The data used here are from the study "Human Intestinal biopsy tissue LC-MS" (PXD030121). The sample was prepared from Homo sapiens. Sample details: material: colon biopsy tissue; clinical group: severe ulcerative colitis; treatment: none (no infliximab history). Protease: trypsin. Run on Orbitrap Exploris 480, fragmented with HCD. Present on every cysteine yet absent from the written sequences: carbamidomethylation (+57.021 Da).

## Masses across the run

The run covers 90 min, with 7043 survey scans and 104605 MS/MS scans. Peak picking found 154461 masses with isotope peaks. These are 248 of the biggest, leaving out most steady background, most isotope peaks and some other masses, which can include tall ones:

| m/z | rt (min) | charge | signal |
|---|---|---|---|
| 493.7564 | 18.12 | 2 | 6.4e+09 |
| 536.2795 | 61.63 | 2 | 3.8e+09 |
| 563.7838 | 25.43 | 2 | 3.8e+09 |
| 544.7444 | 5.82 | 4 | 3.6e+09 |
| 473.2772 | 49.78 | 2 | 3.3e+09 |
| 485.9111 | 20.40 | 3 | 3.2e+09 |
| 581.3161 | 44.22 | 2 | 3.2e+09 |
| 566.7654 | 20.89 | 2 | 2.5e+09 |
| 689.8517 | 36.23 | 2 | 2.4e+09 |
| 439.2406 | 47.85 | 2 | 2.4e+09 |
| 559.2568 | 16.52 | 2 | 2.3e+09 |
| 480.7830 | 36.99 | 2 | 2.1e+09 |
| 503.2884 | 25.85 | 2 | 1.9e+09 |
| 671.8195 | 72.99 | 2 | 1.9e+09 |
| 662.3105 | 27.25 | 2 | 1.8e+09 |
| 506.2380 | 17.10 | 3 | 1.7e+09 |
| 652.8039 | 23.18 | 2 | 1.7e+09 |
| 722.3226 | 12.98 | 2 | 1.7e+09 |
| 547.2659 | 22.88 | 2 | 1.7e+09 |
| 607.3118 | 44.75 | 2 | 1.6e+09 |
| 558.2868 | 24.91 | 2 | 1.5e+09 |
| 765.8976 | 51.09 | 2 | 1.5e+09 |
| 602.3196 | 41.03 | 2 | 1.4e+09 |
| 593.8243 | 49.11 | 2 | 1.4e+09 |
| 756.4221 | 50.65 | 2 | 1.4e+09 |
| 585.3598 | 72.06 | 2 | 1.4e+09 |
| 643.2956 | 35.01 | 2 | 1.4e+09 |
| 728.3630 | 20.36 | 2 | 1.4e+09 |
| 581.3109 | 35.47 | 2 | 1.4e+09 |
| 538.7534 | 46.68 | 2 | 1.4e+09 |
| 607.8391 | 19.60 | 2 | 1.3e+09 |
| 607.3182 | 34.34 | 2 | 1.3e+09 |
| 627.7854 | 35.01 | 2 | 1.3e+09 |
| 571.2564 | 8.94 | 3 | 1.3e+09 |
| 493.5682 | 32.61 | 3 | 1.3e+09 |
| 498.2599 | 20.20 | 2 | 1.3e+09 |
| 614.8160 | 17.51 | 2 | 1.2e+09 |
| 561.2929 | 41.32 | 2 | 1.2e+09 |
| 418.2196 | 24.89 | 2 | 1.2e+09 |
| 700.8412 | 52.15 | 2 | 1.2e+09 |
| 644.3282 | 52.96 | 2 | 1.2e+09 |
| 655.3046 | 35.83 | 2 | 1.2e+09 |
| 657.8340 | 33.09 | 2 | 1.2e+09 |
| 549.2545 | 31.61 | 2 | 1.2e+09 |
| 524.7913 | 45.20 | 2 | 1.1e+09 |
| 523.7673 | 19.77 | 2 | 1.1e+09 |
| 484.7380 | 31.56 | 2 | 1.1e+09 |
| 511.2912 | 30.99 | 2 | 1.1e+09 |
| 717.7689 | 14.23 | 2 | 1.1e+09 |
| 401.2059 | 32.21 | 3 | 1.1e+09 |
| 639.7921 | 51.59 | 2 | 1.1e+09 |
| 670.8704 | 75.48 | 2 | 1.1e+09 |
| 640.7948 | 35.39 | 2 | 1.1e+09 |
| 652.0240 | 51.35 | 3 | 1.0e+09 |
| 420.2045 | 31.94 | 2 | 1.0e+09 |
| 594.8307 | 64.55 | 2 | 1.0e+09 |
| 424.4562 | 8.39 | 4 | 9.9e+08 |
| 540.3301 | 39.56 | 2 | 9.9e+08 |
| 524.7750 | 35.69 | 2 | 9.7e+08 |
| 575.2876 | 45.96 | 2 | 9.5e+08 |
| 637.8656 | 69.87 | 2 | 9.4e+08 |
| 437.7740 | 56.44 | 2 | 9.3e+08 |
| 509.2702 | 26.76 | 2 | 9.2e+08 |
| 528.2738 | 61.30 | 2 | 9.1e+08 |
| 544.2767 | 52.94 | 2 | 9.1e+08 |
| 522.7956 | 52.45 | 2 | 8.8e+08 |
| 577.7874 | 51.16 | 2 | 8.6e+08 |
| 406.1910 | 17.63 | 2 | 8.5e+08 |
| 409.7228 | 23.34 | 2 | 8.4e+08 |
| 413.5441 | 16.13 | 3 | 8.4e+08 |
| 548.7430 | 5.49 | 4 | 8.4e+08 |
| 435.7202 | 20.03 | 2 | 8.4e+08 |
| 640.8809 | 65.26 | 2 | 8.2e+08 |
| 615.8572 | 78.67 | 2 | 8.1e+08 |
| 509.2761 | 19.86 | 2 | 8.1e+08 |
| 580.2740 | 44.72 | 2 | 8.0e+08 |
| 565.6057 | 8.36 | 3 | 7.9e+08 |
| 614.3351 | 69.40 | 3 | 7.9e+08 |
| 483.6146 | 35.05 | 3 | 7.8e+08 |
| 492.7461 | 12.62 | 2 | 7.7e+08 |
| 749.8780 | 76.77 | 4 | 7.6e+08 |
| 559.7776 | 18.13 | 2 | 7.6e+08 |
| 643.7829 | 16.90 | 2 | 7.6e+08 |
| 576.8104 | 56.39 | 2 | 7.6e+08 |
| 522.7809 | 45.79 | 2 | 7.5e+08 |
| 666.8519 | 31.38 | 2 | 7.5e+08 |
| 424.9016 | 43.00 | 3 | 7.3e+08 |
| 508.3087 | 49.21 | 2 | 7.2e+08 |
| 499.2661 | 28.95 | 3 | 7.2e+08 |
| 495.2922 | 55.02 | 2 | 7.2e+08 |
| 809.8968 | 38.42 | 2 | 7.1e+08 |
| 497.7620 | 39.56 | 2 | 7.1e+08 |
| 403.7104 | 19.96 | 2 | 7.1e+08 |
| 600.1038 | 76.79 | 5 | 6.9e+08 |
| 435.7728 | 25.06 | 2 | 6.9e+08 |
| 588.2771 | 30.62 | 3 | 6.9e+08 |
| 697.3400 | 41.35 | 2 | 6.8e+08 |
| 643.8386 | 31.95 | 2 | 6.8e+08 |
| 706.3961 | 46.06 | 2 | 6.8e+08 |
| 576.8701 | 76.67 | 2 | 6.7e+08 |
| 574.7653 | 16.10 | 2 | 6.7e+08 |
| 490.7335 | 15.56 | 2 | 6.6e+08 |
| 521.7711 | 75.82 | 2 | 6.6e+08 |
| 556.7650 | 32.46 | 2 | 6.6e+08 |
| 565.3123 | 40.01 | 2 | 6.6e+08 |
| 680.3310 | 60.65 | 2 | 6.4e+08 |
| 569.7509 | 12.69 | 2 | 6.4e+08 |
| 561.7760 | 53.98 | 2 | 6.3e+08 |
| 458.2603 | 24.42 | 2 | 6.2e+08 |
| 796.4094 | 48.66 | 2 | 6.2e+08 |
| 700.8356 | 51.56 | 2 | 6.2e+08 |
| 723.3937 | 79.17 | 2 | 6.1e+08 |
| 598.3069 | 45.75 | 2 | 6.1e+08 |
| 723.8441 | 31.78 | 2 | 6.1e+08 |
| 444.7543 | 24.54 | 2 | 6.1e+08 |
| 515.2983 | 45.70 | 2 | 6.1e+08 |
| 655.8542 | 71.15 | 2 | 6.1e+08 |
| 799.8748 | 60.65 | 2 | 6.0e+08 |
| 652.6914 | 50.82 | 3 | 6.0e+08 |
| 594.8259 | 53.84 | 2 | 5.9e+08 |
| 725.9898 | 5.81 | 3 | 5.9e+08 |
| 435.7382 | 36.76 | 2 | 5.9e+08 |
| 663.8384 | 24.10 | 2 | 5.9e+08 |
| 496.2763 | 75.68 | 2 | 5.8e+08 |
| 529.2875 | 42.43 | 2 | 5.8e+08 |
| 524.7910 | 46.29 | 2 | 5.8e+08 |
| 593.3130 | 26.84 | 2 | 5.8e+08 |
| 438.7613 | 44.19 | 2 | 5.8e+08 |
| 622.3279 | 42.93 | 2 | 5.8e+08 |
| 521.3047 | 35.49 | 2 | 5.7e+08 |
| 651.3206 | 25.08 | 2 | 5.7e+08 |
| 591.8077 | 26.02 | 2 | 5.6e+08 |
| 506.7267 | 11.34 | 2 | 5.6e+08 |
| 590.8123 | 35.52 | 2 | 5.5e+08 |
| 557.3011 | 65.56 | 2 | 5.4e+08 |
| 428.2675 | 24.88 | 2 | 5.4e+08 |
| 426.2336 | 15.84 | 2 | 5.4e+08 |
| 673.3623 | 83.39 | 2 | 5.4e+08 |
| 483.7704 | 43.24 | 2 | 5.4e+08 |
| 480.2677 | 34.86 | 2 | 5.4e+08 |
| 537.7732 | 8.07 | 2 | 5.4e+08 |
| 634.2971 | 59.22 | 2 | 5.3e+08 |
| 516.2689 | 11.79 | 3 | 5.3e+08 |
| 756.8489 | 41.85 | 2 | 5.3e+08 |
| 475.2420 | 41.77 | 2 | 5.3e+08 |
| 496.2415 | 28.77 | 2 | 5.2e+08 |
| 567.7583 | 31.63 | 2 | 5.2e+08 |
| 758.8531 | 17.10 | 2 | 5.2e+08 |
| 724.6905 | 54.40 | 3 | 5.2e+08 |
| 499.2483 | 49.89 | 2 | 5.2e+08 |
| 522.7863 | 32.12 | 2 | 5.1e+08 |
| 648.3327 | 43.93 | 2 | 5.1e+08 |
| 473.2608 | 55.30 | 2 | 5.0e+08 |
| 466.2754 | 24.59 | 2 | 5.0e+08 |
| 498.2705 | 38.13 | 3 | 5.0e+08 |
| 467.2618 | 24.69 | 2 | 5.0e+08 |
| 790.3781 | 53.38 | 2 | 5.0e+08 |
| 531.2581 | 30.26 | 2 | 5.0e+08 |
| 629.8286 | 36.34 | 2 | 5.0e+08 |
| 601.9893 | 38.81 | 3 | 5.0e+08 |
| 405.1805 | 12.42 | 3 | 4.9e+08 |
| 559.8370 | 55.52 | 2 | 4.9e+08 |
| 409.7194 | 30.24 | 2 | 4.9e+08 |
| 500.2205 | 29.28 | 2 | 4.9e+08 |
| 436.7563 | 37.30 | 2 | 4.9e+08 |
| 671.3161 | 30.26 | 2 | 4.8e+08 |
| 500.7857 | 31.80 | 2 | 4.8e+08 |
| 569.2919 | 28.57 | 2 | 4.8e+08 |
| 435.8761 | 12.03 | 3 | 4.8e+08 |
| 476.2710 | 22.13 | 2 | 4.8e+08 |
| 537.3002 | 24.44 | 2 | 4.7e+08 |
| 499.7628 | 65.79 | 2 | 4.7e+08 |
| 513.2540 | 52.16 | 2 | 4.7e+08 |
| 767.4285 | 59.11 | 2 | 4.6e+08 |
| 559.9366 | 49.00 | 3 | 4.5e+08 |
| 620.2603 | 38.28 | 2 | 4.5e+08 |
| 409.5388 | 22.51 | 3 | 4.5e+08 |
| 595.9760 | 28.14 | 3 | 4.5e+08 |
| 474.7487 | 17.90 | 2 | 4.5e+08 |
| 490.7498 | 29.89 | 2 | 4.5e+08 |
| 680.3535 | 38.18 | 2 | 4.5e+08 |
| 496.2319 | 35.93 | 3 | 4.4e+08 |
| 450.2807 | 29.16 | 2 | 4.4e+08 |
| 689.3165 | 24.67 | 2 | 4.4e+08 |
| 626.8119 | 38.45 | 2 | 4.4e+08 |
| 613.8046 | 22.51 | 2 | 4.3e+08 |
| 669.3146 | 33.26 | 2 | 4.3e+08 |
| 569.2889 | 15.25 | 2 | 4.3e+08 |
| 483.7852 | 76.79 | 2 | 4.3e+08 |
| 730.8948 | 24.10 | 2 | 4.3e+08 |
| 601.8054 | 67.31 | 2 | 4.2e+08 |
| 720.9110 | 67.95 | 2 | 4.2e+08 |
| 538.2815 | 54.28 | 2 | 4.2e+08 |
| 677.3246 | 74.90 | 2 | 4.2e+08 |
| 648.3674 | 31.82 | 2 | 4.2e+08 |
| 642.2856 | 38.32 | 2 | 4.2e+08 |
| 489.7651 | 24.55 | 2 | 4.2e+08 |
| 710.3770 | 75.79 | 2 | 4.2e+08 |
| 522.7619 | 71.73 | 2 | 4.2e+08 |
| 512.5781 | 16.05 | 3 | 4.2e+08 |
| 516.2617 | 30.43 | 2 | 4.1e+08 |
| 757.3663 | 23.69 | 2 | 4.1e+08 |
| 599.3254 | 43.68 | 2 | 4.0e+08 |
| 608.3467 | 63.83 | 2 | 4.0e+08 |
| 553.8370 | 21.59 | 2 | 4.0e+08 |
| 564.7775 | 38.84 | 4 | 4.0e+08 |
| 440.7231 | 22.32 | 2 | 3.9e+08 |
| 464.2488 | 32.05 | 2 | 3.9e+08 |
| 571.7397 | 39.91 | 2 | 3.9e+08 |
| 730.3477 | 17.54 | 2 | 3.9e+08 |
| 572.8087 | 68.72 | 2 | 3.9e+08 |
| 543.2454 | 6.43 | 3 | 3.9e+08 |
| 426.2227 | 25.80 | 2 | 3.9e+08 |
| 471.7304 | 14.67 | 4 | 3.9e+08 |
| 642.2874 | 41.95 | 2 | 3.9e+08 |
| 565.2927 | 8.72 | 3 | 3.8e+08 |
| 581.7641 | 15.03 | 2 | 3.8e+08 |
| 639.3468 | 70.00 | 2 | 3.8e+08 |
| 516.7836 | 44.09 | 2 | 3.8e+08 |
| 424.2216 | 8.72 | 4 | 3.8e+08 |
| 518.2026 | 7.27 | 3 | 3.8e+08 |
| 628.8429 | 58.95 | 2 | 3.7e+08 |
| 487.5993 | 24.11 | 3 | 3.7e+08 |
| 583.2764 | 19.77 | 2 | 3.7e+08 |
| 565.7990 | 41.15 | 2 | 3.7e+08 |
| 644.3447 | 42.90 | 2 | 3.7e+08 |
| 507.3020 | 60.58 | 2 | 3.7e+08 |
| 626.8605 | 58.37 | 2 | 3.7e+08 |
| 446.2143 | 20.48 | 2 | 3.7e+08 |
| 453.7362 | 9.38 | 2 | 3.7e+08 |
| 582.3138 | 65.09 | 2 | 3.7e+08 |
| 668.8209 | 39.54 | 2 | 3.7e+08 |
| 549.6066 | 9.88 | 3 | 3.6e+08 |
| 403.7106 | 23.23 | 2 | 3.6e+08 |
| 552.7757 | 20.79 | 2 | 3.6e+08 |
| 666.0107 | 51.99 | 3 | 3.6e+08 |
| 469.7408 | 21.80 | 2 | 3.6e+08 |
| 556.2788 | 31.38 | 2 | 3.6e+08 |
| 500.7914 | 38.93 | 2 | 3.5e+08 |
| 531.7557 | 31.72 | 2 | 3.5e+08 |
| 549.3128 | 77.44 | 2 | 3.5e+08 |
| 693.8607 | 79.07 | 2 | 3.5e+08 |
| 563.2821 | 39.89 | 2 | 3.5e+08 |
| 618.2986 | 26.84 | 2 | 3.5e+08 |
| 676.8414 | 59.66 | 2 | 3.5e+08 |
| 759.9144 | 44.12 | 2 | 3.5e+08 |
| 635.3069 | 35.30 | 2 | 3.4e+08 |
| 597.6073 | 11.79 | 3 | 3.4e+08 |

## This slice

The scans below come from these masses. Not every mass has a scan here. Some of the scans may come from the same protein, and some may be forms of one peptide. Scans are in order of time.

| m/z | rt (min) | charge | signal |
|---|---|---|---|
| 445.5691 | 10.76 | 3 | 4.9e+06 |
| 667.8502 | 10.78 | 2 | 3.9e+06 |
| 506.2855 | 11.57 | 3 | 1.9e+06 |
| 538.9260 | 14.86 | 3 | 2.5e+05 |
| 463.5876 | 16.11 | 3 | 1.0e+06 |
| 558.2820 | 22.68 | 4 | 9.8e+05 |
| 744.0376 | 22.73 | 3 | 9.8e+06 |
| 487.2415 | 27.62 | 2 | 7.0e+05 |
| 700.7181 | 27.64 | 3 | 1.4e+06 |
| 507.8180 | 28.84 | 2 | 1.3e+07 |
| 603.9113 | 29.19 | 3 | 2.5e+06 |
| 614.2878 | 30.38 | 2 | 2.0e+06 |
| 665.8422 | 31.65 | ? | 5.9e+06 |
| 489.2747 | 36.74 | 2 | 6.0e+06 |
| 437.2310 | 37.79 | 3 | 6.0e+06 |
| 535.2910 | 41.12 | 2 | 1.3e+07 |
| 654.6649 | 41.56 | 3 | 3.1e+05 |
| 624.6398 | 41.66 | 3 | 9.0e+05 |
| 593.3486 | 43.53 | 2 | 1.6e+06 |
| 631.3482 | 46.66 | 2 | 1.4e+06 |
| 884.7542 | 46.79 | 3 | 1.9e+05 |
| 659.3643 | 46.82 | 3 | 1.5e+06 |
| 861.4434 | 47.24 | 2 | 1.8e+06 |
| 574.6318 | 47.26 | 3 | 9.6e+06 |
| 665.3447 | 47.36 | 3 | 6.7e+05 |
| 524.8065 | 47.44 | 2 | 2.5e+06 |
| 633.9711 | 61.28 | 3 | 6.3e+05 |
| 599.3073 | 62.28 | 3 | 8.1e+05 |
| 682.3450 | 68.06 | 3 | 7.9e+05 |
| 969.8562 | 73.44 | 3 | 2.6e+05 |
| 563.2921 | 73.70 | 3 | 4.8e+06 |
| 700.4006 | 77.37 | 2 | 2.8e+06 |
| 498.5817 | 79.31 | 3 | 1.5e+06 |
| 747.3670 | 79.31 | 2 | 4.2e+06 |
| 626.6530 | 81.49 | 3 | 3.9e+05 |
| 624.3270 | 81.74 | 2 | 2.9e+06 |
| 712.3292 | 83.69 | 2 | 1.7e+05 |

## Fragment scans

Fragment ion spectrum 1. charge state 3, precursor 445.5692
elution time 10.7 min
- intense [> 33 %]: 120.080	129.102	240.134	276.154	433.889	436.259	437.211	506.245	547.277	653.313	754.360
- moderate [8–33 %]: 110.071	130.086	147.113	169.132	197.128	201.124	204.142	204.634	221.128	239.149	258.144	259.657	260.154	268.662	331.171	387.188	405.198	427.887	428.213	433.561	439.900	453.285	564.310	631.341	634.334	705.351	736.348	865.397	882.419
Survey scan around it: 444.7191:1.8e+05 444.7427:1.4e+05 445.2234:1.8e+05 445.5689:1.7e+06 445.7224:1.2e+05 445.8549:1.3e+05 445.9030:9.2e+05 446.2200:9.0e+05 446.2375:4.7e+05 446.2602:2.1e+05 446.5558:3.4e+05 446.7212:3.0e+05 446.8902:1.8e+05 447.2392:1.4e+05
Candidates:
  QKPVQTFTEEK	confident
Source protein: Tropomodulin-3 (TMOD3, Q9NYL9)
Peak annotations: y6 at 754.360; y4 at 506.245; b2-H2O++ at 120.080; y5 at 653.313; y1-H2O at 129.102; y2 at 276.154; b2-NH3 at 240.134; b4-NH3 at 436.259; y1 at 147.113; int PV-CO at 169.132; y2-H2O at 258.144; y7-NH3 at 865.397; y3-H2O at 387.188; y1-NH3 at 130.086; b4 at 453.285; y3 at 405.198; int PV at 197.128; y7 at 882.419; b2-H2O at 239.149; b5-NH3 at 564.310; y6-H2O at 736.348

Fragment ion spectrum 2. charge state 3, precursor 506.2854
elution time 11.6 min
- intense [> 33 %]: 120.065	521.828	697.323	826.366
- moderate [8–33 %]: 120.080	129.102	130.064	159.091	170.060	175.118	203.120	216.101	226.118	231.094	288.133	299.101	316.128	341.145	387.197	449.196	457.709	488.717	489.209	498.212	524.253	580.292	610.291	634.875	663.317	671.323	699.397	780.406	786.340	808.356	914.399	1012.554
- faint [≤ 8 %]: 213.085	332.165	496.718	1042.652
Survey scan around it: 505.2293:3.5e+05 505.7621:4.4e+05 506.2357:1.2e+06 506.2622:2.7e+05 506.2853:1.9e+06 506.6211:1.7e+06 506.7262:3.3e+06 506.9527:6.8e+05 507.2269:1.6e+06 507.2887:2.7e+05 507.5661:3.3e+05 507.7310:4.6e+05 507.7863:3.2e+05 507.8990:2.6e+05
Candidates:
  KKPRPPPALGPEET	likely
Source protein: Protein SET (SET, Q01105), if the peptide is right
Peak annotations: b10++ at 521.828; y1 at 120.065; b12++ at 634.875; b2++ at 129.102; y2-H2O at 231.094; b13++ at 699.397; b10 at 1042.652

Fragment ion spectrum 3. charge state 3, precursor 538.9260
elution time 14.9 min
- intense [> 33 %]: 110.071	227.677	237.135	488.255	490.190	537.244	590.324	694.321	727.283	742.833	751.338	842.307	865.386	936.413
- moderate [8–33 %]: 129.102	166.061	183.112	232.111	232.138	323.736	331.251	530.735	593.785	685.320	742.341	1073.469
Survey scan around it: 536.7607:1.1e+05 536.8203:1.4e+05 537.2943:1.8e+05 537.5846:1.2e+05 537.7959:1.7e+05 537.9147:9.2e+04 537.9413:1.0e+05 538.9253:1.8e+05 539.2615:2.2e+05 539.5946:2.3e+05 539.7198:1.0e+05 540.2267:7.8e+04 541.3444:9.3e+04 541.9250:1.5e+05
Candidates:
  LNSNLHACDSGASIR	confident
Source protein: Transient receptor potential cation channel subfamily M member 2 (TRPM2, O94759)
Peak annotations: y14-NH3++ at 742.833; y13++ at 694.321; y14++ at 751.338; y9 at 936.413; y10++ at 537.244; y6 at 590.324; immonium H at 110.071; y8 at 865.386; y11++ at 593.785; y10 at 1073.469; y13-H2O++ at 685.320; y14-H2O++ at 742.341

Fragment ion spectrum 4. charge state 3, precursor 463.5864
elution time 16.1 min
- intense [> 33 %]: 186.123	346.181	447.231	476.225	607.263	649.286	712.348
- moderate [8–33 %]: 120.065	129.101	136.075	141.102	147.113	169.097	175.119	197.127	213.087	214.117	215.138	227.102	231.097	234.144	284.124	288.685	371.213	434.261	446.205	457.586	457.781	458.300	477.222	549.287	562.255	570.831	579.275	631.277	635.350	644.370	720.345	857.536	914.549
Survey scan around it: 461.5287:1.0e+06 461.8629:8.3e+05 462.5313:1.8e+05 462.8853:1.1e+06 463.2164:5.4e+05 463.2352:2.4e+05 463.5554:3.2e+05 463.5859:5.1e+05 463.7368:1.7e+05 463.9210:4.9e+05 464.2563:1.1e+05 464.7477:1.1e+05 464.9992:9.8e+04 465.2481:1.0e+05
Candidates:
  KPRPPPALGPEET	probable
Source protein: Protein SET (SET, Q01105)
Peak annotations: y1 at 120.065; b11++ at 570.831; b9++ at 457.781; b9 at 914.549; y2-H2O at 231.097; b5++ at 288.685; b8 at 857.536; p-H2O+++ at 457.586; b12++ at 635.350

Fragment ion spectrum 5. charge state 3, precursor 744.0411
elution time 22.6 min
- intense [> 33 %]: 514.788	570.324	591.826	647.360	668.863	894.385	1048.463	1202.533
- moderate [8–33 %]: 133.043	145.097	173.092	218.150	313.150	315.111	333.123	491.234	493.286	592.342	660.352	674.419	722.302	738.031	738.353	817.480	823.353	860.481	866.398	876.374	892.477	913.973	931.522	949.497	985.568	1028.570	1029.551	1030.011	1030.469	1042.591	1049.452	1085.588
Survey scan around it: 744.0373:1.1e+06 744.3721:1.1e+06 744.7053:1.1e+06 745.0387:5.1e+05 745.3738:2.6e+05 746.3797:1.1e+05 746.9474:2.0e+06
Candidates:
  ATCAPQHGAPGPGPADASK[+43.0058]VVAK	probable
Source protein: Filamin-A (FLNA, P21333)
Peak annotations: b9 at 894.385; y14++ at 668.863; b11 at 1048.463; y10++ at 514.788; y12++ at 591.826; b13 at 1202.533; y8 at 860.481; y19++ at 913.973; y10 at 1028.570; int PQHGA at 491.234; immonium C(cam) at 133.043; a2 at 145.097; b9-H2O at 876.374; b3-H2O at 315.111; b2 at 173.092; y11 at 1085.588; b3 at 333.123; y14-NH3++ at 660.352; b8 at 823.353; p-H2O+++ at 738.031; y9 at 931.522; y20++ at 949.497; y6 at 674.419; y2 at 218.150

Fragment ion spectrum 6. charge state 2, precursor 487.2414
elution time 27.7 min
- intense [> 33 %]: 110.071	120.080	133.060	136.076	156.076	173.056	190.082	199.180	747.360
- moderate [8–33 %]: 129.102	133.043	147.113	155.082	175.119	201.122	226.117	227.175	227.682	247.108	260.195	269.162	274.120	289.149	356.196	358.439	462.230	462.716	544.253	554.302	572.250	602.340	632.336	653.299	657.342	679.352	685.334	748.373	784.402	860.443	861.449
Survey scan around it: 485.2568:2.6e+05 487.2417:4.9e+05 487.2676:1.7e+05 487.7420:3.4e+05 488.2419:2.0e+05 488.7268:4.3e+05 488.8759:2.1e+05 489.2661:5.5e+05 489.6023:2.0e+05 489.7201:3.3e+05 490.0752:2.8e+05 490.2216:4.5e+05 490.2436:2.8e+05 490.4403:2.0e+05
Candidates:
  LCSGPGIVGN	confident
Source protein: Mannose-1-phosphate guanylyltransferase catalytic subunit beta (GMPPB, Q9Y5P6)
Peak annotations: y1 at 133.060; y2 at 190.082; y2-NH3 at 173.056; b7 at 685.334; y3 at 289.149; immonium C(cam) at 133.043; a7 at 657.342; b6 at 572.250; b2 at 274.120; b8 at 784.402; a6 at 544.253

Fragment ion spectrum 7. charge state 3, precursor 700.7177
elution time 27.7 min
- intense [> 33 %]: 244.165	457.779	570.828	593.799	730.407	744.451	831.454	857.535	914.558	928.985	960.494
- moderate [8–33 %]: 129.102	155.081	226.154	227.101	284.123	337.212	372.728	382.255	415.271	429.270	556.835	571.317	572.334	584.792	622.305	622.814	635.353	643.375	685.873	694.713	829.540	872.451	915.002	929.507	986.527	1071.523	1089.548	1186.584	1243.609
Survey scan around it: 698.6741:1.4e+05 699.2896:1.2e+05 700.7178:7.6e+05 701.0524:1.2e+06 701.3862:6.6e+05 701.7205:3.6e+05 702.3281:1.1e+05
Against scan 4, this peptide measures about 711.39 Da heavier. The peaks in common include that scan's b8, b9, b9++, b11++ and b12++. Shifted by that mass: that scan's y1 to 831.454 (y9 here).
Candidates:
  KPRPPPALGPEETSASAGLPK	confident
Source protein: Protein SET (SET, Q01105)
Peak annotations: b9 at 914.558; y12++ at 593.799; y2 at 244.165; b8 at 857.535; y9 at 831.454; y8 at 730.407; b11++ at 570.828; b7 at 744.451; b9++ at 457.779; y10 at 960.494; b19++ at 928.985; b12++ at 635.353; y13++ at 622.305; y13 at 1243.609; y12 at 1186.584; b8++ at 429.270; y12-H2O++ at 584.792; y7 at 643.375; p-H2O+++ at 694.713; b13++ at 685.873; y6 at 572.334; a8 at 829.540; b7++ at 372.728; y20++ at 986.527; b18++ at 872.451; int PE at 227.101; y11 at 1089.548; b3 at 382.255; int GPE at 284.123; y1-H2O at 129.102; y11-H2O at 1071.523; b2 at 226.154; int GP at 155.081; b6++ at 337.212

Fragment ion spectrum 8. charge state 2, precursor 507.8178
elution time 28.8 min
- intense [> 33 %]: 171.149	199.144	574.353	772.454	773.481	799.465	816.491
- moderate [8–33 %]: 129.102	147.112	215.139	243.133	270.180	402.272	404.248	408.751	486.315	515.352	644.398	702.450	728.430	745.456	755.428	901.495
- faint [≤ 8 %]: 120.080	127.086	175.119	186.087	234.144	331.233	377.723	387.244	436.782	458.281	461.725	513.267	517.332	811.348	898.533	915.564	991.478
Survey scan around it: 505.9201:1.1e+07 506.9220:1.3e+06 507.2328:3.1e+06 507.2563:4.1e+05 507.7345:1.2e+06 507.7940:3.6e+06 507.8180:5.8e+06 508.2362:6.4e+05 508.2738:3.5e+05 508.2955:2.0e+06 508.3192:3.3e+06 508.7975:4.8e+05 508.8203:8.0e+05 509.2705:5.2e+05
Candidates:
  VVAK[+43.0058]GLGLSK	probable
Source protein: Filamin-A (FLNA, P21333)
Peak annotations: a2 at 171.149; y8 at 816.491; y8-NH3 at 799.465; b2 at 199.144; y6 at 574.353; y1-H2O at 129.102; y1 at 147.112; y7-NH3 at 728.430; y4 at 404.248; y7 at 745.456; y8++ at 408.751; b3 at 270.180; y9-NH3 at 898.533; y2 at 234.144; y9 at 915.564; y9++ at 458.281; y5 at 517.332

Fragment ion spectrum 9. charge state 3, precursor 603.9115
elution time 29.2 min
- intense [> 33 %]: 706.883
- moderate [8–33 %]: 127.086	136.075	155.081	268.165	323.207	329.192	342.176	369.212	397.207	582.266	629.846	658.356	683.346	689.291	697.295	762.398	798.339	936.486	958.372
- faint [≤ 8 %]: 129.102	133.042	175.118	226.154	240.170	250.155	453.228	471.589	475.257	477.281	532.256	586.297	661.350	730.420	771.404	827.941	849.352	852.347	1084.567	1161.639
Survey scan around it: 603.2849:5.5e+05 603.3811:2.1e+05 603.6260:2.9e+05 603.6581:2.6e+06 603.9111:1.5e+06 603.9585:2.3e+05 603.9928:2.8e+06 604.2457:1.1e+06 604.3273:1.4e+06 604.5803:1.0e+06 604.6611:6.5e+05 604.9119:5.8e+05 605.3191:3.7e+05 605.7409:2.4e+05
Candidates:
  VDKDCAYCTDEMFR	confident
Source protein: Integrin beta-4 (ITGB4, P16144)
Peak annotations: immonium Y at 136.075; y6 at 798.339; y5 at 697.295; y7 at 958.372; y4 at 582.266; b6 at 689.291; immonium C(cam) at 133.042; b7 at 852.347; y3 at 453.228; y1 at 175.118
Likely co-fragmented peptide: GPLEPGPPKPGVPQEPGR (3+), giving b2 at 155.081; b3 at 268.165; y3 at 329.192; b4 at 397.207; y6 at 683.346; y9 at 936.486; y11 at 1161.639

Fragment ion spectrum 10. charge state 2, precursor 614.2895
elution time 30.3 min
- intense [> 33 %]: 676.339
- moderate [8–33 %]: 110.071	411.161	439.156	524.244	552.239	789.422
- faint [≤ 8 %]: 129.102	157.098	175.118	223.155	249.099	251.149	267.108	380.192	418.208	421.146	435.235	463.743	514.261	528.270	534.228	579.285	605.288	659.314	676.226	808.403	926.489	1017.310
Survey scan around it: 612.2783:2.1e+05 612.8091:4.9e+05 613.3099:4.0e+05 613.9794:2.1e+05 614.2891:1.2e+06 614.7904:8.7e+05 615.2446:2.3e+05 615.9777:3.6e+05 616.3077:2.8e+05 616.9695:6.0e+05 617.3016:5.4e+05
Candidates:
  GDEHIPGSPYR	confident
Source protein: Filamin-A (FLNA, P21333)
Peak annotations: y6 at 676.339; b4 at 439.156; b5 at 552.239; a5 at 524.244; y7 at 789.422; a4 at 411.161; immonium H at 110.071; int EH at 267.108; int HI at 251.149; int EHI at 380.192; y5 at 579.285; y1 at 175.118; y6-NH3 at 659.314; int HI-CO at 223.155; int EH-H2O at 249.099; y8++ at 463.743; y9++ at 528.270; y8 at 926.489; b5-H2O at 534.228; p-H2O++ at 605.288; b4-H2O at 421.146; y3-NH3 at 418.208; y3 at 435.235

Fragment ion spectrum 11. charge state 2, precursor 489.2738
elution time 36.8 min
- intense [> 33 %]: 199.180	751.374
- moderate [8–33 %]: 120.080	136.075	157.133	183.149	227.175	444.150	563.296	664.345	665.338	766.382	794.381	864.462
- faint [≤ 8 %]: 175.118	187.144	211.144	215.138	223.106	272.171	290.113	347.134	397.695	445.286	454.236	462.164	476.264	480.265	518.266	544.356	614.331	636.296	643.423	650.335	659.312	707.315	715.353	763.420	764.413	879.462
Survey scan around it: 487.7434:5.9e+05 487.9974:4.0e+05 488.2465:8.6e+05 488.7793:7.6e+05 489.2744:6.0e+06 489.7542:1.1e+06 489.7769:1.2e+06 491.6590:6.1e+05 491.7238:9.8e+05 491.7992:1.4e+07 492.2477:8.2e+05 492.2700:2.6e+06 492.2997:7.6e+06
Candidates:
  LISTSMLGR	confident
Source protein: Ribonuclease H2 subunit A (RNASEH2A, O75792)
Peak annotations: y7 at 751.374; a2 at 199.180; b2 at 227.175; y8 at 864.462; y6 at 664.345; y5 at 563.296; y1 at 175.118; y4 at 476.264; p-H2O++ at 480.265

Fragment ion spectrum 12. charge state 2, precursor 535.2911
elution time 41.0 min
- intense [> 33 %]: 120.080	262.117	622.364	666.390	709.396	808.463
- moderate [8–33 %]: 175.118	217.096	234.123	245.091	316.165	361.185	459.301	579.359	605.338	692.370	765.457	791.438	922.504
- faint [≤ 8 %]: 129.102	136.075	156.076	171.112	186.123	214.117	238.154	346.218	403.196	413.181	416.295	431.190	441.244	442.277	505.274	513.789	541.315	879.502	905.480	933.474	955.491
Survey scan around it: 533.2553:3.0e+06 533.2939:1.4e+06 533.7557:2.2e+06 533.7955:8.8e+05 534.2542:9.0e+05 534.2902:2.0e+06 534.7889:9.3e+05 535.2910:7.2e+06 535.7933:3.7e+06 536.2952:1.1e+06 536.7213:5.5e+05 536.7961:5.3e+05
Candidates:
  NVFSYGRVK	likely
Source protein: DNA mismatch repair protein Mlh3 (MLH3, Q9UHC1), if the peptide is right
Peak annotations: y6 at 709.396; immonium F at 120.080; y5 at 622.364; y6-NH3 at 692.370; y4 at 459.301; y5-NH3 at 605.338; b3 at 361.185; a2 at 186.123; b4-NH3 at 431.190; y4-NH3 at 442.277; immonium Y at 136.075; y1-H2O at 129.102; b2 at 214.117

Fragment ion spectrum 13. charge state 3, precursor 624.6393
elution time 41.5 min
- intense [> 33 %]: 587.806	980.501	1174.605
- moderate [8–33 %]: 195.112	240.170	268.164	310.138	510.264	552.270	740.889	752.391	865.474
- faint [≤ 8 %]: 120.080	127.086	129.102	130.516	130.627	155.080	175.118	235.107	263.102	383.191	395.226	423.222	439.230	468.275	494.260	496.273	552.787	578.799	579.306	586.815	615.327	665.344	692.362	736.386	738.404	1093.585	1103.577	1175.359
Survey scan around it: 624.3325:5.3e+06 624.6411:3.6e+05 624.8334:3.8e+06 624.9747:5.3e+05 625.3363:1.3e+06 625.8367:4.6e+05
Candidates:
  FDEPPNPTNVEESLKR	likely
Source protein: Tropomodulin-3 (TMOD3, Q9NYL9), if the peptide is right
Peak annotations: y13++ at 740.889; y1 at 175.118; immonium F at 120.080; y13+++ at 494.260; b2 at 263.102; y12++ at 692.362; y10++ at 586.815; a2 at 235.107

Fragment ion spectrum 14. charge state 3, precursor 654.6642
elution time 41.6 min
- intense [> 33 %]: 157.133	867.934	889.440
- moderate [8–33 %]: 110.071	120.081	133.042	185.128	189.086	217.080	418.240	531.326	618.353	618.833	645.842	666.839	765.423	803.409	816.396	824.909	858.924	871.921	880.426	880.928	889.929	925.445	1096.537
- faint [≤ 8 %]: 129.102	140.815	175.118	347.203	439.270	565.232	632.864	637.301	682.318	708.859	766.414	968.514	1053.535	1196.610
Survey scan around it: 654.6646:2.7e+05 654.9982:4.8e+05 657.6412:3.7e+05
Candidates:
  ALETNTHVK[+43.0058]CFSLAATR	probable
Source protein: Tropomodulin-3 (TMOD3, Q9NYL9)
Peak annotations: a2 at 157.133; y15++ at 889.440; b2 at 185.128; y15-NH3++ at 880.928; y6 at 618.353; y4 at 418.240; y14++ at 824.909; y8 at 925.445; y7 at 765.423; immonium C(cam) at 133.042; y5 at 531.326; immonium H at 110.071; y9 at 1096.537; y11++ at 666.839; immonium F at 120.081; y15-H2O++ at 880.426; y14-NH3++ at 816.396; y12-NH3++ at 708.859; y1 at 175.118; y3 at 347.203

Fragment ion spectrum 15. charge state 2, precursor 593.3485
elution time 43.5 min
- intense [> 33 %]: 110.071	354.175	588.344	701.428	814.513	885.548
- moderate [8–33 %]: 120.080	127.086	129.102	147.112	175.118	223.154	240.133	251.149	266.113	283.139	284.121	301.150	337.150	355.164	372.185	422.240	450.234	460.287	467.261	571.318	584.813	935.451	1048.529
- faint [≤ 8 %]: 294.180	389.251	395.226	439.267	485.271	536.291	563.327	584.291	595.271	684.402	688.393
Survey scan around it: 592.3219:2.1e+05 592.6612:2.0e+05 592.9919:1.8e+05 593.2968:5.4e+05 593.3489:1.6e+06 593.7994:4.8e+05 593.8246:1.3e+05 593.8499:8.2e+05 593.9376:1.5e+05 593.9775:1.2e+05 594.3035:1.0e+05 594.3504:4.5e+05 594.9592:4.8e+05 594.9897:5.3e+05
Candidates:
  EK[+43.0058]AILQATLR	probable
  [+43.0058]-EKAILQATLR	unlikely
The peaks do not settle the modification site.
Source protein: Aminoacyl tRNA synthase complex-interacting multifunctional protein 1 (AIMP1, Q12904)
Peak annotations, taking the likeliest candidate: y6 at 701.428; y8 at 885.548; y5 at 588.344; y7 at 814.513; b3-H2O at 354.175; y4 at 460.287; b2-H2O at 283.139; b2-NH3 at 284.121; y5-NH3 at 571.318; b3 at 372.185; b3-NH3 at 355.164; y1 at 175.118; b4-H2O at 467.261; b2 at 301.150; y6-NH3 at 684.402; y3 at 389.251; b4 at 485.271

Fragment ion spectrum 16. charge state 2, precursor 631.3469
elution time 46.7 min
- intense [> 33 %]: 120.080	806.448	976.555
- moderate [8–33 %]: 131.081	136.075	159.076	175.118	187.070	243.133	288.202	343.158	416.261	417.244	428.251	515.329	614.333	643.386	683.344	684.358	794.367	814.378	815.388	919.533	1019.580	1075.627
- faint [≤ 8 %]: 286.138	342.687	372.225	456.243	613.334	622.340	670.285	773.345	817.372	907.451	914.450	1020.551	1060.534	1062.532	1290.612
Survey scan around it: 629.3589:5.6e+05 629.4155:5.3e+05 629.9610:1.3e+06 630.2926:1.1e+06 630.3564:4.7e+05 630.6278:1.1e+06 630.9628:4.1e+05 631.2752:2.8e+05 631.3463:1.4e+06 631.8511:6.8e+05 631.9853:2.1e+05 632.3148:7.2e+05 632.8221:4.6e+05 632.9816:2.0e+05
Candidates:
  GEVGIYQVQLR	confident
Source protein: Integrin beta-4 (ITGB4, P16144)
Peak annotations: y6 at 806.448; y8 at 976.555; b2 at 187.070; y5 at 643.386; y1 at 175.118; y4 at 515.329; y7 at 919.533; b4 at 343.158; a2 at 159.076; y2 at 288.202; y3 at 416.261; y9 at 1075.627; immonium Y at 136.075; a5 at 428.251; b3 at 286.138; p-H2O++ at 622.340; b5 at 456.243

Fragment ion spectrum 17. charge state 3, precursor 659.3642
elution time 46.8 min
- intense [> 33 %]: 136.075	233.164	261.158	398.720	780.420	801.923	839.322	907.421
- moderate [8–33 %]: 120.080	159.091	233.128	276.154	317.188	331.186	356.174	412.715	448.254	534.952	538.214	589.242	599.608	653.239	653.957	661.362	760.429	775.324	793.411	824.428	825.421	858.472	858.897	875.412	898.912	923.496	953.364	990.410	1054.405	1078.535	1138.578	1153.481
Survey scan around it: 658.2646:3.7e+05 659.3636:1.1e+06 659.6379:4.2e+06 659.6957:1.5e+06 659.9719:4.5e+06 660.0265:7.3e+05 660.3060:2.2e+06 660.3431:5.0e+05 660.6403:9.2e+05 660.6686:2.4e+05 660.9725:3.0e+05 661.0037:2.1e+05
Candidates:
  IFIPK[+43.0058]QKPVQTFTEEK	unlikely
  IFIPKQK[+43.0058]PVQTFTEEK	unlikely
The peaks do not settle the modification site.
Source protein: Tropomodulin-3 (TMOD3, Q9NYL9), if the peptide is right
Peak annotations, taking the likeliest candidate: y13++ at 801.923; b2 at 261.158; a2 at 233.164; y13+++ at 534.952; y9 at 1078.535; y13-NH3++ at 793.411; y14++ at 858.472; immonium F at 120.080; y2 at 276.154

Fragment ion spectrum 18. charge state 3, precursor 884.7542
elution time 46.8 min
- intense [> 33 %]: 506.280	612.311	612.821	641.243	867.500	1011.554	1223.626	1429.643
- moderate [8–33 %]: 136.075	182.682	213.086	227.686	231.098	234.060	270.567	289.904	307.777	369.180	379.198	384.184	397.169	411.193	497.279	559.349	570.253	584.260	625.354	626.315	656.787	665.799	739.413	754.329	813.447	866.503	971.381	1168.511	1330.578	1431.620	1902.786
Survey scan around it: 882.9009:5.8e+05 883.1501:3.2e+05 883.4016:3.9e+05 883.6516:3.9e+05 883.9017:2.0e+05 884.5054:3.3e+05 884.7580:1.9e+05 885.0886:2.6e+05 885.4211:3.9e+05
Candidates:
  TETSASPHCPVYVPDPTSTIKPGPN	probable
Source protein: Tyrosine-protein kinase HCK (HCK, P08631)
Peak annotations: y12 at 1223.626; y10++ at 506.280; b13 at 1429.643; y12++ at 612.311; y10 at 1011.554; y8 at 813.447; b12 at 1330.578; b12-H2O++ at 656.787; b12++ at 665.799; y4 at 384.184; y10-H2O++ at 497.279; y6 at 625.354; b2-H2O at 213.086; immonium Y at 136.075; b2 at 231.098; b9 at 971.381; b11++ at 584.260

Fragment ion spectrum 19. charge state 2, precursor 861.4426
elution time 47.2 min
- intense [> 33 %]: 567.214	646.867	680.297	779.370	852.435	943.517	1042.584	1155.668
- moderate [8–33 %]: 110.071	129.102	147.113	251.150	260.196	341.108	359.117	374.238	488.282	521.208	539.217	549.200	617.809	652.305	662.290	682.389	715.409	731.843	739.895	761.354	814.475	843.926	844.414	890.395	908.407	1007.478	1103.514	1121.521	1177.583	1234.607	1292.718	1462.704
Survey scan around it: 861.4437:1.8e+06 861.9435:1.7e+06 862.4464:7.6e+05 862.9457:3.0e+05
Candidates:
  ENDAHLVEVNLNNIK	confident
Source protein: Tropomodulin-3 (TMOD3, Q9NYL9)
Peak annotations: p-H2O++ at 852.435; y9 at 1042.584; y10 at 1155.668; b6 at 680.297; b5 at 567.214; y8 at 943.517; b7 at 779.370; y11++ at 646.867; y6 at 715.409; y11 at 1292.718; b9 at 1007.478; a5 at 539.217; y7 at 814.475; b5-H2O at 549.200; immonium H at 110.071; y12++ at 682.389; b8 at 908.407; b13++ at 731.843; b10 at 1121.521; y1 at 147.113; y4 at 488.282; b11 at 1234.607; a6 at 652.305; y3 at 374.238; y2 at 260.196; b13 at 1462.704; b3-H2O at 341.108; y13++ at 739.895; b6-H2O at 662.290; b10-H2O at 1103.514; b3 at 359.117; y1-H2O at 129.102; b8-H2O at 890.395; b7-H2O at 761.354; int HL at 251.150; b11++ at 617.809

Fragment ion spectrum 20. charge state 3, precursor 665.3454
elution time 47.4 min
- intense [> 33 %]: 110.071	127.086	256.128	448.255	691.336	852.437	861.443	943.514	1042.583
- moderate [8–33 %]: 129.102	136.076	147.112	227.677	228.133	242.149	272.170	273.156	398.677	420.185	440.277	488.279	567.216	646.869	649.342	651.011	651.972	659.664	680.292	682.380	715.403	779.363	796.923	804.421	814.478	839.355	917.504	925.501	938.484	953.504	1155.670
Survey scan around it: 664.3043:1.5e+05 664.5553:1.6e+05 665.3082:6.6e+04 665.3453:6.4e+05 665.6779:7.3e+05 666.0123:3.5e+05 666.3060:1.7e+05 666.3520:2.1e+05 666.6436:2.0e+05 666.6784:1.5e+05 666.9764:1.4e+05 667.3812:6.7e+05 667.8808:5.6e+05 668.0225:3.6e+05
Compared with scan 19, this peptide measures about 272.14 Da heavier. Shared peaks include that scan's y4, y6, y7, y8, y9, y10, y11++ and y12++. Moved by the same mass: scan 19's b5 to 839.355 (b7 here).
Candidates:
  TK[+43.0058]ENDAHLVEVNLNNIK	probable
Source protein: Tropomodulin-3 (TMOD3, Q9NYL9)
Peak annotations: y15++ at 861.443; y9 at 1042.583; y8 at 943.514; b2-NH3 at 256.128; y15-H2O++ at 852.437; immonium H at 110.071; y6 at 715.403; int NL at 228.133; y14++ at 796.923; y1-H2O at 129.102; b7++ at 420.185; y7 at 814.478; b2 at 273.156; y16-NH3++ at 938.484; y10 at 1155.670; y1 at 147.112; y11++ at 646.869; p-NH3+++ at 659.664; y8-H2O at 925.501; y4 at 488.279; y12++ at 682.380; b7 at 839.355

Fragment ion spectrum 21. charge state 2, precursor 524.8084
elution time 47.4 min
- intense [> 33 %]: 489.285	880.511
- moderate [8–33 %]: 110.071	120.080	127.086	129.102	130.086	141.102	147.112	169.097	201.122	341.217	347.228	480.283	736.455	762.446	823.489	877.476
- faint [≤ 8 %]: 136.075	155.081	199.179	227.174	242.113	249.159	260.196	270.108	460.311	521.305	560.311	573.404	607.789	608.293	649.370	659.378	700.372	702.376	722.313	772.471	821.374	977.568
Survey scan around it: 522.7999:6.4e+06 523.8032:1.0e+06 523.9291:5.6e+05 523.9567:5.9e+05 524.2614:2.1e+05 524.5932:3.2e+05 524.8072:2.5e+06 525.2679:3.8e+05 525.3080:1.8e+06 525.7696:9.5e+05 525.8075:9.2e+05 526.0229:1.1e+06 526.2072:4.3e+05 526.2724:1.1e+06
Candidates:
  APGSYLISIK	probable
Source protein: Filamin-A (FLNA, P21333)
Peak annotations: y9++ at 489.285; y8 at 880.511; a2 at 141.102; y1 at 147.112; y1-H2O at 129.102; int IS at 201.122; int PG-CO at 127.086; b2 at 169.097; y3 at 347.228; y7 at 823.489; y9-H2O++ at 480.283; y6 at 736.455; y1-NH3 at 130.086; int PG at 155.081; y9 at 977.568; int LI-CO at 199.179; int PGS at 242.113; int LI at 227.174; immonium Y at 136.075; y4 at 460.311; y2 at 260.196; b7 at 702.376

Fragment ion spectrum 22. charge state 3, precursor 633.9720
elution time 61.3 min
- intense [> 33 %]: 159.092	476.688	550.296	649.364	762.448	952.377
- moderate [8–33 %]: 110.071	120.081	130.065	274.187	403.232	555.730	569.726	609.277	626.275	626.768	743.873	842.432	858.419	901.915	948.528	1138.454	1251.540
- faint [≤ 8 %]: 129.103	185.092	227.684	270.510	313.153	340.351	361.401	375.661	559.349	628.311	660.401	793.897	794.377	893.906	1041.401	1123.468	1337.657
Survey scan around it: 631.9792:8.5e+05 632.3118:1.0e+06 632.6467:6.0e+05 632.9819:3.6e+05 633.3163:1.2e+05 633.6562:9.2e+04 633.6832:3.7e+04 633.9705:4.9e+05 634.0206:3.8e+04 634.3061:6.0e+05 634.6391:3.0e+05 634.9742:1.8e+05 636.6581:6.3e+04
Candidates:
  PSGANHGESDWLVFEVR	confident
Source protein: Roundabout homolog 1 (ROBO1, Q9Y6N7)
Peak annotations: y5 at 649.364; y4 at 550.296; b10++ at 476.688; y6 at 762.448; immonium W at 159.092; b10 at 952.377; b11++ at 569.726; y16++ at 901.915; b12++ at 626.275; immonium H at 110.071; y2 at 274.187; b11 at 1138.454; y7 at 948.528; immonium F at 120.081; y15++ at 858.419; b12 at 1251.540; y3 at 403.232; b8++ at 375.661; b4 at 313.153; y13++ at 794.377; b2 at 185.092

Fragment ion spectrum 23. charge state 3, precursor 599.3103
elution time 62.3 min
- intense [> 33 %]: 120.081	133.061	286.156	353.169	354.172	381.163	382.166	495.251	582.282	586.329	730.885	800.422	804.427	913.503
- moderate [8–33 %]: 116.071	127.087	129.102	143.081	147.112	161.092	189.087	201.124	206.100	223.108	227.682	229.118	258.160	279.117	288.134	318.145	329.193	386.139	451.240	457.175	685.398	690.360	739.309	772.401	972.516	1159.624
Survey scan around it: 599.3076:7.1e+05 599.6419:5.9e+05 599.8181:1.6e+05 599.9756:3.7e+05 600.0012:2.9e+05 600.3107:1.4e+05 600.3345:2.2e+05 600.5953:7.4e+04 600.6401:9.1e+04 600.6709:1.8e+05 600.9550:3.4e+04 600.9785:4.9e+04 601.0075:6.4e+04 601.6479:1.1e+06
Candidates:
  STFSTLQELVDHYKK	probable
Source protein: Tyrosine-protein kinase HCK (HCK, P08631)
Peak annotations: immonium F at 120.081; y12++ at 730.885; y13++ at 804.427; a2 at 161.092; b2 at 189.087; b3-H2O at 318.145; y1-H2O at 129.102; y9 at 1159.624; y1 at 147.112; y5 at 690.360; y6-NH3 at 772.401

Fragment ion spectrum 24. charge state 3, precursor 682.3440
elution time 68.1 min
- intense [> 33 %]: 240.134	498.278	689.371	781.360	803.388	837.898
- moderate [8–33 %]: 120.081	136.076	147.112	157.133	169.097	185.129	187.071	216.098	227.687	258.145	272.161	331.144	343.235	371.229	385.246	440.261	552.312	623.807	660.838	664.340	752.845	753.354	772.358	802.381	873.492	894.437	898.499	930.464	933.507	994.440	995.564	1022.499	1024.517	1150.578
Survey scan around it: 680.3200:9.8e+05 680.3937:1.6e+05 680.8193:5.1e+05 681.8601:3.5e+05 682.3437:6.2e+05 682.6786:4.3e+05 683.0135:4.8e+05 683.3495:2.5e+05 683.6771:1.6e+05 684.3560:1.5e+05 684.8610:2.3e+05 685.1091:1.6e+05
Candidates:
  VSALLGEEDEEALHYLTR	probable
Source protein: Protein SET (SET, Q01105)
Peak annotations: y13++ at 781.360; y14++ at 837.898; y5 at 689.371; b3-H2O at 240.134; int SAL at 272.161; int AL-CO at 157.133; y7 at 873.492; y4 at 552.312; int AL at 185.129; y15++ at 894.437; b2-H2O at 169.097; int SALL at 385.246; b3 at 258.145; b4 at 371.229; immonium Y at 136.076; a4 at 343.235; int GE at 187.071; y12++ M+1 at 753.354; y12++ at 752.845; y10++ at 623.807; y13-H2O++ at 772.358

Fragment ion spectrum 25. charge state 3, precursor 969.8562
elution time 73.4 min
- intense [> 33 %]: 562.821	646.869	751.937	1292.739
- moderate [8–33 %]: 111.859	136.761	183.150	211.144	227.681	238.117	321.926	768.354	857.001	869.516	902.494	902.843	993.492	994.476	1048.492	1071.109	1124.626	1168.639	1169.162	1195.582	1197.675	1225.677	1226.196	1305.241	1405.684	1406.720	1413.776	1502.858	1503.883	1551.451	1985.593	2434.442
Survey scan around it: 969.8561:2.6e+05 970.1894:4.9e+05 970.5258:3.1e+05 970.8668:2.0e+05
Candidates:
  DSPSAGGPVGQLEPIPIPAPASPGTRPTLK	possible
Source protein: Rho guanine nucleotide exchange factor 17 (ARHGEF17, Q96PE2), if the peptide is right
Peak annotations: y13++ at 646.869; y13 at 1292.739; y11++ at 562.821; y15++ at 751.937; y25++ at 1225.677; int PI-CO at 183.150; y11 at 1124.626; y15 at 1502.858; b15 at 1405.684; int PI at 211.144; y8 at 869.516; y17++ at 857.001; b13 at 1195.582; y28+++ at 902.494; b12-H2O at 1048.492; b9 at 768.354

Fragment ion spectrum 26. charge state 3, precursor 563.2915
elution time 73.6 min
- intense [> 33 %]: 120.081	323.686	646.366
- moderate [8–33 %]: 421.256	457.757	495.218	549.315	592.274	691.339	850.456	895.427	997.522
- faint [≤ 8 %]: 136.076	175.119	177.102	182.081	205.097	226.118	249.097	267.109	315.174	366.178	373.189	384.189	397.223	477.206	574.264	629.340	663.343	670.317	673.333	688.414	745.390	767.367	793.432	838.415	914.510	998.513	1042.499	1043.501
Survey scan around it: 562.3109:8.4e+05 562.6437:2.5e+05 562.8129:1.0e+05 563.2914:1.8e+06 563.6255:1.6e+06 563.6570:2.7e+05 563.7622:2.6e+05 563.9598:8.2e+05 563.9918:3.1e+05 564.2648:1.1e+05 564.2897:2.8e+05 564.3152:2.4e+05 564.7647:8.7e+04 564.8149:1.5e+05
Candidates:
  EHVEPVFGFPQFVR	confident
Source protein: Ribonuclease H2 subunit A (RNASEH2A, O75792)
Peak annotations: immonium F at 120.081; y5 at 646.366; y5++ at 323.686; b6 at 691.339; b8 at 895.427; b4 at 495.218; y7 at 850.456; y4 at 549.315; y8 at 997.522; y3 at 421.256; b5 at 592.274; b3 at 366.178; int PQ at 226.118; b2 at 267.109; b4-H2O at 477.206; y6 at 793.432; y1 at 175.119; y5-NH3 at 629.340; b6-H2O at 673.333; int FG-CO at 177.102; int FG at 205.097; y6++ at 397.223; y5-NH3++ at 315.174; b9 M+1 at 1043.501; b9 at 1042.499; b7 at 838.415; a6 at 663.343; b2-H2O at 249.097; int FPQ at 373.189; b5-H2O at 574.264

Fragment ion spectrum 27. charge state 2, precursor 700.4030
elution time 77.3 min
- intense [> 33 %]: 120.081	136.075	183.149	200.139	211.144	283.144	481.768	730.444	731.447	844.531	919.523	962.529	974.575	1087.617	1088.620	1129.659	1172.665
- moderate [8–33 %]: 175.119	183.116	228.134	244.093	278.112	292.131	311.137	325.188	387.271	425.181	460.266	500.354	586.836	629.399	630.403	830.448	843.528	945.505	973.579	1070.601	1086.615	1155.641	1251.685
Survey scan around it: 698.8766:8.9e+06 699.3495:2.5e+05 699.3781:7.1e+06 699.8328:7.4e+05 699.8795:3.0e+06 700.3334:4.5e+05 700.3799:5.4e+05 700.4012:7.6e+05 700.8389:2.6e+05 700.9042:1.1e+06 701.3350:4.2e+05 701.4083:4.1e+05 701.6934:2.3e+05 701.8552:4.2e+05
Candidates: no reliable match

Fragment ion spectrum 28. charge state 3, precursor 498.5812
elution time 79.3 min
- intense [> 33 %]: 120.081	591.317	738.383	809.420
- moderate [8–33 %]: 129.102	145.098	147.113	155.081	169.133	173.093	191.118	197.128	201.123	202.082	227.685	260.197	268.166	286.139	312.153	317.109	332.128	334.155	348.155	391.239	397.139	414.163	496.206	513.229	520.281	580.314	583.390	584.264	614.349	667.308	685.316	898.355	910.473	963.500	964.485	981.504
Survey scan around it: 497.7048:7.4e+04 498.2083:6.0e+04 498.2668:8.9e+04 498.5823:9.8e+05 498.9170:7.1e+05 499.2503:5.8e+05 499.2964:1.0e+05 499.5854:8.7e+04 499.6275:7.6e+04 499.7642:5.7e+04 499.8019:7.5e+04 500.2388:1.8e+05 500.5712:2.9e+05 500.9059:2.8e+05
Candidates:
  SNDPVATAFAEMLK	confident
Source protein: Tropomodulin-3 (TMOD3, Q9NYL9)
Peak annotations: y6 at 738.383; immonium F at 120.081; y5 at 591.317; y7 at 809.420; b6 at 584.264; y4 at 520.281; b5 at 513.229; b2 at 202.082; b7-H2O at 667.308; int PV-CO at 169.133; y8 at 910.473; y9-H2O at 963.500; int AT-H2O at 155.081; b3 at 317.109; y9 at 981.504; y1 at 147.113; y3 at 391.239; y11-H2O++ at 580.314; int PVA at 268.166; b4 at 414.163; b7 at 685.316; int AT-CO at 145.098; int AT at 173.093; int AEM at 332.128; int DPV at 312.153; int FAE at 348.155; int PV at 197.128; y1-H2O at 129.102; y9-NH3 at 964.485; y2 at 260.197; b5-NH3 at 496.206; b4-NH3 at 397.139

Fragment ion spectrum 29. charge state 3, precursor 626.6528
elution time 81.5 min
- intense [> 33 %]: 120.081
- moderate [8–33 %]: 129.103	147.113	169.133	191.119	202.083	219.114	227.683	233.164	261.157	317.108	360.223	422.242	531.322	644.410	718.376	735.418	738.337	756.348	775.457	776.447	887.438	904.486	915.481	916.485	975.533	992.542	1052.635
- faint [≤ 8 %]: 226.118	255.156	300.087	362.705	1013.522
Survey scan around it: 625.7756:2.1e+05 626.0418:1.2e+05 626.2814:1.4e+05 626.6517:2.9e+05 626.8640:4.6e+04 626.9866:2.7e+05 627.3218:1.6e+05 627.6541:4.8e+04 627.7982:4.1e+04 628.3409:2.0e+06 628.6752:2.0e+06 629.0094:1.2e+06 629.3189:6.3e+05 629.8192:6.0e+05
Compared with scan 28, this peptide measures about 384.21 Da heavier. Shared peaks include that scan's b2, b3 and y1. Moved by the same mass: that scan's y2 to 644.410 (y5 here), y3 to 775.457 (y6 here), y4 to 904.486 (y7 here), y5 to 975.533 (y8 here).
Candidates:
  SNDPVATAFAEMLK[+43.0058]VNK	probable
Source protein: Tropomodulin-3 (TMOD3, Q9NYL9)
Peak annotations: immonium F at 120.081; b8 at 756.348; y2 at 261.157; b2 at 202.083; y7 at 904.486; y1-H2O at 129.103; b3 at 317.108; y6 at 775.457; y4 at 531.322; y3 at 360.223; b8-H2O at 738.337; int AF at 219.114; y5 at 644.410; y8 at 975.533; y16-NH3++ at 887.438; y1 at 147.113; int AF-CO at 191.119; b3-NH3 at 300.087

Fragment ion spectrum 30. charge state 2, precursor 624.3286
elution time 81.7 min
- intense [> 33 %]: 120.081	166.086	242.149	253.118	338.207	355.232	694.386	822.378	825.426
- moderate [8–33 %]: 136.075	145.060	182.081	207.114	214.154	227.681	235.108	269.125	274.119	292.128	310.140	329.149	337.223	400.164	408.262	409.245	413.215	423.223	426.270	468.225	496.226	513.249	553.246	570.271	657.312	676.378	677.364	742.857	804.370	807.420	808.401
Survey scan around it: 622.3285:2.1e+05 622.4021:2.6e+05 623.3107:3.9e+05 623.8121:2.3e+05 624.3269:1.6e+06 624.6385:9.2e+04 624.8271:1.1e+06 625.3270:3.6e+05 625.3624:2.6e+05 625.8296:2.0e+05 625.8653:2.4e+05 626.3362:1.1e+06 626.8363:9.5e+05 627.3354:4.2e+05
Candidates:
  QLLAPGNMLGSF	confident
Source protein: Tyrosine-protein kinase HCK (HCK, P08631)
Peak annotations: y1 at 166.086; immonium F at 120.081; b7 at 694.386; y2 at 253.118; b8 at 825.426; y8 at 822.378; b2 at 242.149; b3 at 355.232; b3-NH3 at 338.207; b8-NH3 at 808.401; a2 at 214.154; int PGN at 269.125; int PGNM at 400.164; b4 at 426.270; y8-H2O at 804.370; y3-H2O at 292.128; y2-H2O at 235.108; int PGNML at 513.249; b8-H2O at 807.420; b4-H2O at 408.262; y3 at 310.140; int PGNMLG at 570.271; b7-H2O at 676.378; b3-H2O at 337.223; y4 at 423.223; int GS at 145.060; b7-NH3 at 677.364; b4-NH3 at 409.245

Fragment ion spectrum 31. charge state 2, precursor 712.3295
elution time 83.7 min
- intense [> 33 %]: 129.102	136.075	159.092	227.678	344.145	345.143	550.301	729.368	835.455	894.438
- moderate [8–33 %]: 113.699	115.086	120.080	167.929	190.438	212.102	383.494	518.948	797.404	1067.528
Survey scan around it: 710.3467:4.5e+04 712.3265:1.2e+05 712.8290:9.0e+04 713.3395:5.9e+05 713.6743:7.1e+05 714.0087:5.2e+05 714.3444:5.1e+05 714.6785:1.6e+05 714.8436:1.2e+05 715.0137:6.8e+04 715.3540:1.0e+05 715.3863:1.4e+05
Candidates:
  DDIWPNPLQYY	likely
Source protein: Protein SET (SET, Q01105) (or a close relative), if the peptide is right
Peak annotations: immonium Y at 136.075; immonium W at 159.092; int PNPLQ at 550.301; b3 at 344.145; y7 at 894.438; y2 at 345.143

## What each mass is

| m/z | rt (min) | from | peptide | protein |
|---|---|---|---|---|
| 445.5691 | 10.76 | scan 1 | QKPVQTFTEEK | TMOD3 |
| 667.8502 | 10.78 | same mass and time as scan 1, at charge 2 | QKPVQTFTEEK | TMOD3 |
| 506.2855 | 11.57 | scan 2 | KKPRPPPALGPEET (uncertain) | SET, if the peptide is right |
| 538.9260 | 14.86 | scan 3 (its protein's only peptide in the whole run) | LNSNLHACDSGASIR | TRPM2 (rests on one peptide) |
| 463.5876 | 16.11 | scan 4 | KPRPPPALGPEET | SET |
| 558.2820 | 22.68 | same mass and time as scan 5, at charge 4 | ATCAPQHGAPGPGPADASK[+43.0058]VVAK | FLNA |
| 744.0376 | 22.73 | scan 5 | ATCAPQHGAPGPGPADASK[+43.0058]VVAK | FLNA |
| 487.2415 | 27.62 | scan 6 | LCSGPGIVGN | GMPPB |
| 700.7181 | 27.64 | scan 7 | KPRPPPALGPEETSASAGLPK | SET |
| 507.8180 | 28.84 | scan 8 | VVAK[+43.0058]GLGLSK | FLNA |
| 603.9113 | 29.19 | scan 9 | VDKDCAYCTDEMFR | ITGB4 |
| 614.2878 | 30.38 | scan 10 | GDEHIPGSPYR | FLNA |
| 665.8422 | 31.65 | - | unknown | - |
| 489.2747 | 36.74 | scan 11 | LISTSMLGR | RNASEH2A |
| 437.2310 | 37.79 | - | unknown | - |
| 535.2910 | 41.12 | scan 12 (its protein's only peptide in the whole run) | NVFSYGRVK (uncertain) | MLH3, if the peptide is right (rests on one peptide) |
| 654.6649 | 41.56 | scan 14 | ALETNTHVK[+43.0058]CFSLAATR | TMOD3 |
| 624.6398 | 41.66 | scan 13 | FDEPPNPTNVEESLKR (uncertain) | TMOD3, if the peptide is right |
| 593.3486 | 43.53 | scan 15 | EK[+43.0058]AILQATLR (site uncertain) | AIMP1 |
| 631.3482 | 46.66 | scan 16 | GEVGIYQVQLR | ITGB4 |
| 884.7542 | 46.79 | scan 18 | TETSASPHCPVYVPDPTSTIKPGPN | HCK |
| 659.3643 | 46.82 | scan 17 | IFIPK[+43.0058]QKPVQTFTEEK (only a guess) | TMOD3, if the peptide is right |
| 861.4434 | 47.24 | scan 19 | ENDAHLVEVNLNNIK | TMOD3 |
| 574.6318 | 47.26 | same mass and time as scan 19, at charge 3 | ENDAHLVEVNLNNIK | TMOD3 |
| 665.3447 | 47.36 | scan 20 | TK[+43.0058]ENDAHLVEVNLNNIK | TMOD3 |
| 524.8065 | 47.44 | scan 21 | APGSYLISIK | FLNA |
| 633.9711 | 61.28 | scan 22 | PSGANHGESDWLVFEVR | ROBO1 |
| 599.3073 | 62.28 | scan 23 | STFSTLQELVDHYKK | HCK |
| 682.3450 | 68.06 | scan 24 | VSALLGEEDEEALHYLTR | SET |
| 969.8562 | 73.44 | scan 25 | DSPSAGGPVGQLEPIPIPAPASPGTRPTLK (uncertain) | ARHGEF17, if the peptide is right |
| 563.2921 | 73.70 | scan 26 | EHVEPVFGFPQFVR | RNASEH2A |
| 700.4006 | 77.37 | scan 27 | unknown | - |
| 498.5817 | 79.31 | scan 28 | SNDPVATAFAEMLK | TMOD3 |
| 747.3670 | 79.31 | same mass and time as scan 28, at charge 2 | SNDPVATAFAEMLK | TMOD3 |
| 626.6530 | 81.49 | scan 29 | SNDPVATAFAEMLK[+43.0058]VNK | TMOD3 |
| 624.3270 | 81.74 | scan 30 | QLLAPGNMLGSF | HCK |
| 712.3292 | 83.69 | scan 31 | DDIWPNPLQYY (uncertain) | SET (or a close relative), if the peptide is right |

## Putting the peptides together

- Scans 1, 14, 19, 20, 28 and 29: 6 peptides of Tropomodulin-3 (TMOD3, Q9NYL9). These scans cover residues 102-112, 193-209 and 222-255 of its 352 residues. Scans 13 and 17 may belong here too.
- Scans 4, 7 and 24: 3 peptides of Protein SET (SET, Q01105). These scans cover residues 15-35 and 105-122 of its 290 residues. Scans 2 and 31 may belong here too.
- Scans 5, 8, 10 and 21: 4 peptides of Filamin-A (FLNA, P21333). These scans cover residues 2491-2500, 2541-2569 and 2633-2643 of its 2647 residues.
- Scans 9 and 16: 2 peptides of Integrin beta-4 (ITGB4, P16144). These scans cover residues 44-57 and 403-413 of its 1822 residues.
- Scans 11 and 26: 2 peptides of Ribonuclease H2 subunit A (RNASEH2A, O75792). These scans cover residues 100-108 and 222-235 of its 299 residues.
- Scans 18, 23 and 30: 3 peptides of Tyrosine-protein kinase HCK (HCK, P08631). These scans cover residues 40-64, 157-168 and 214-228 of its 526 residues.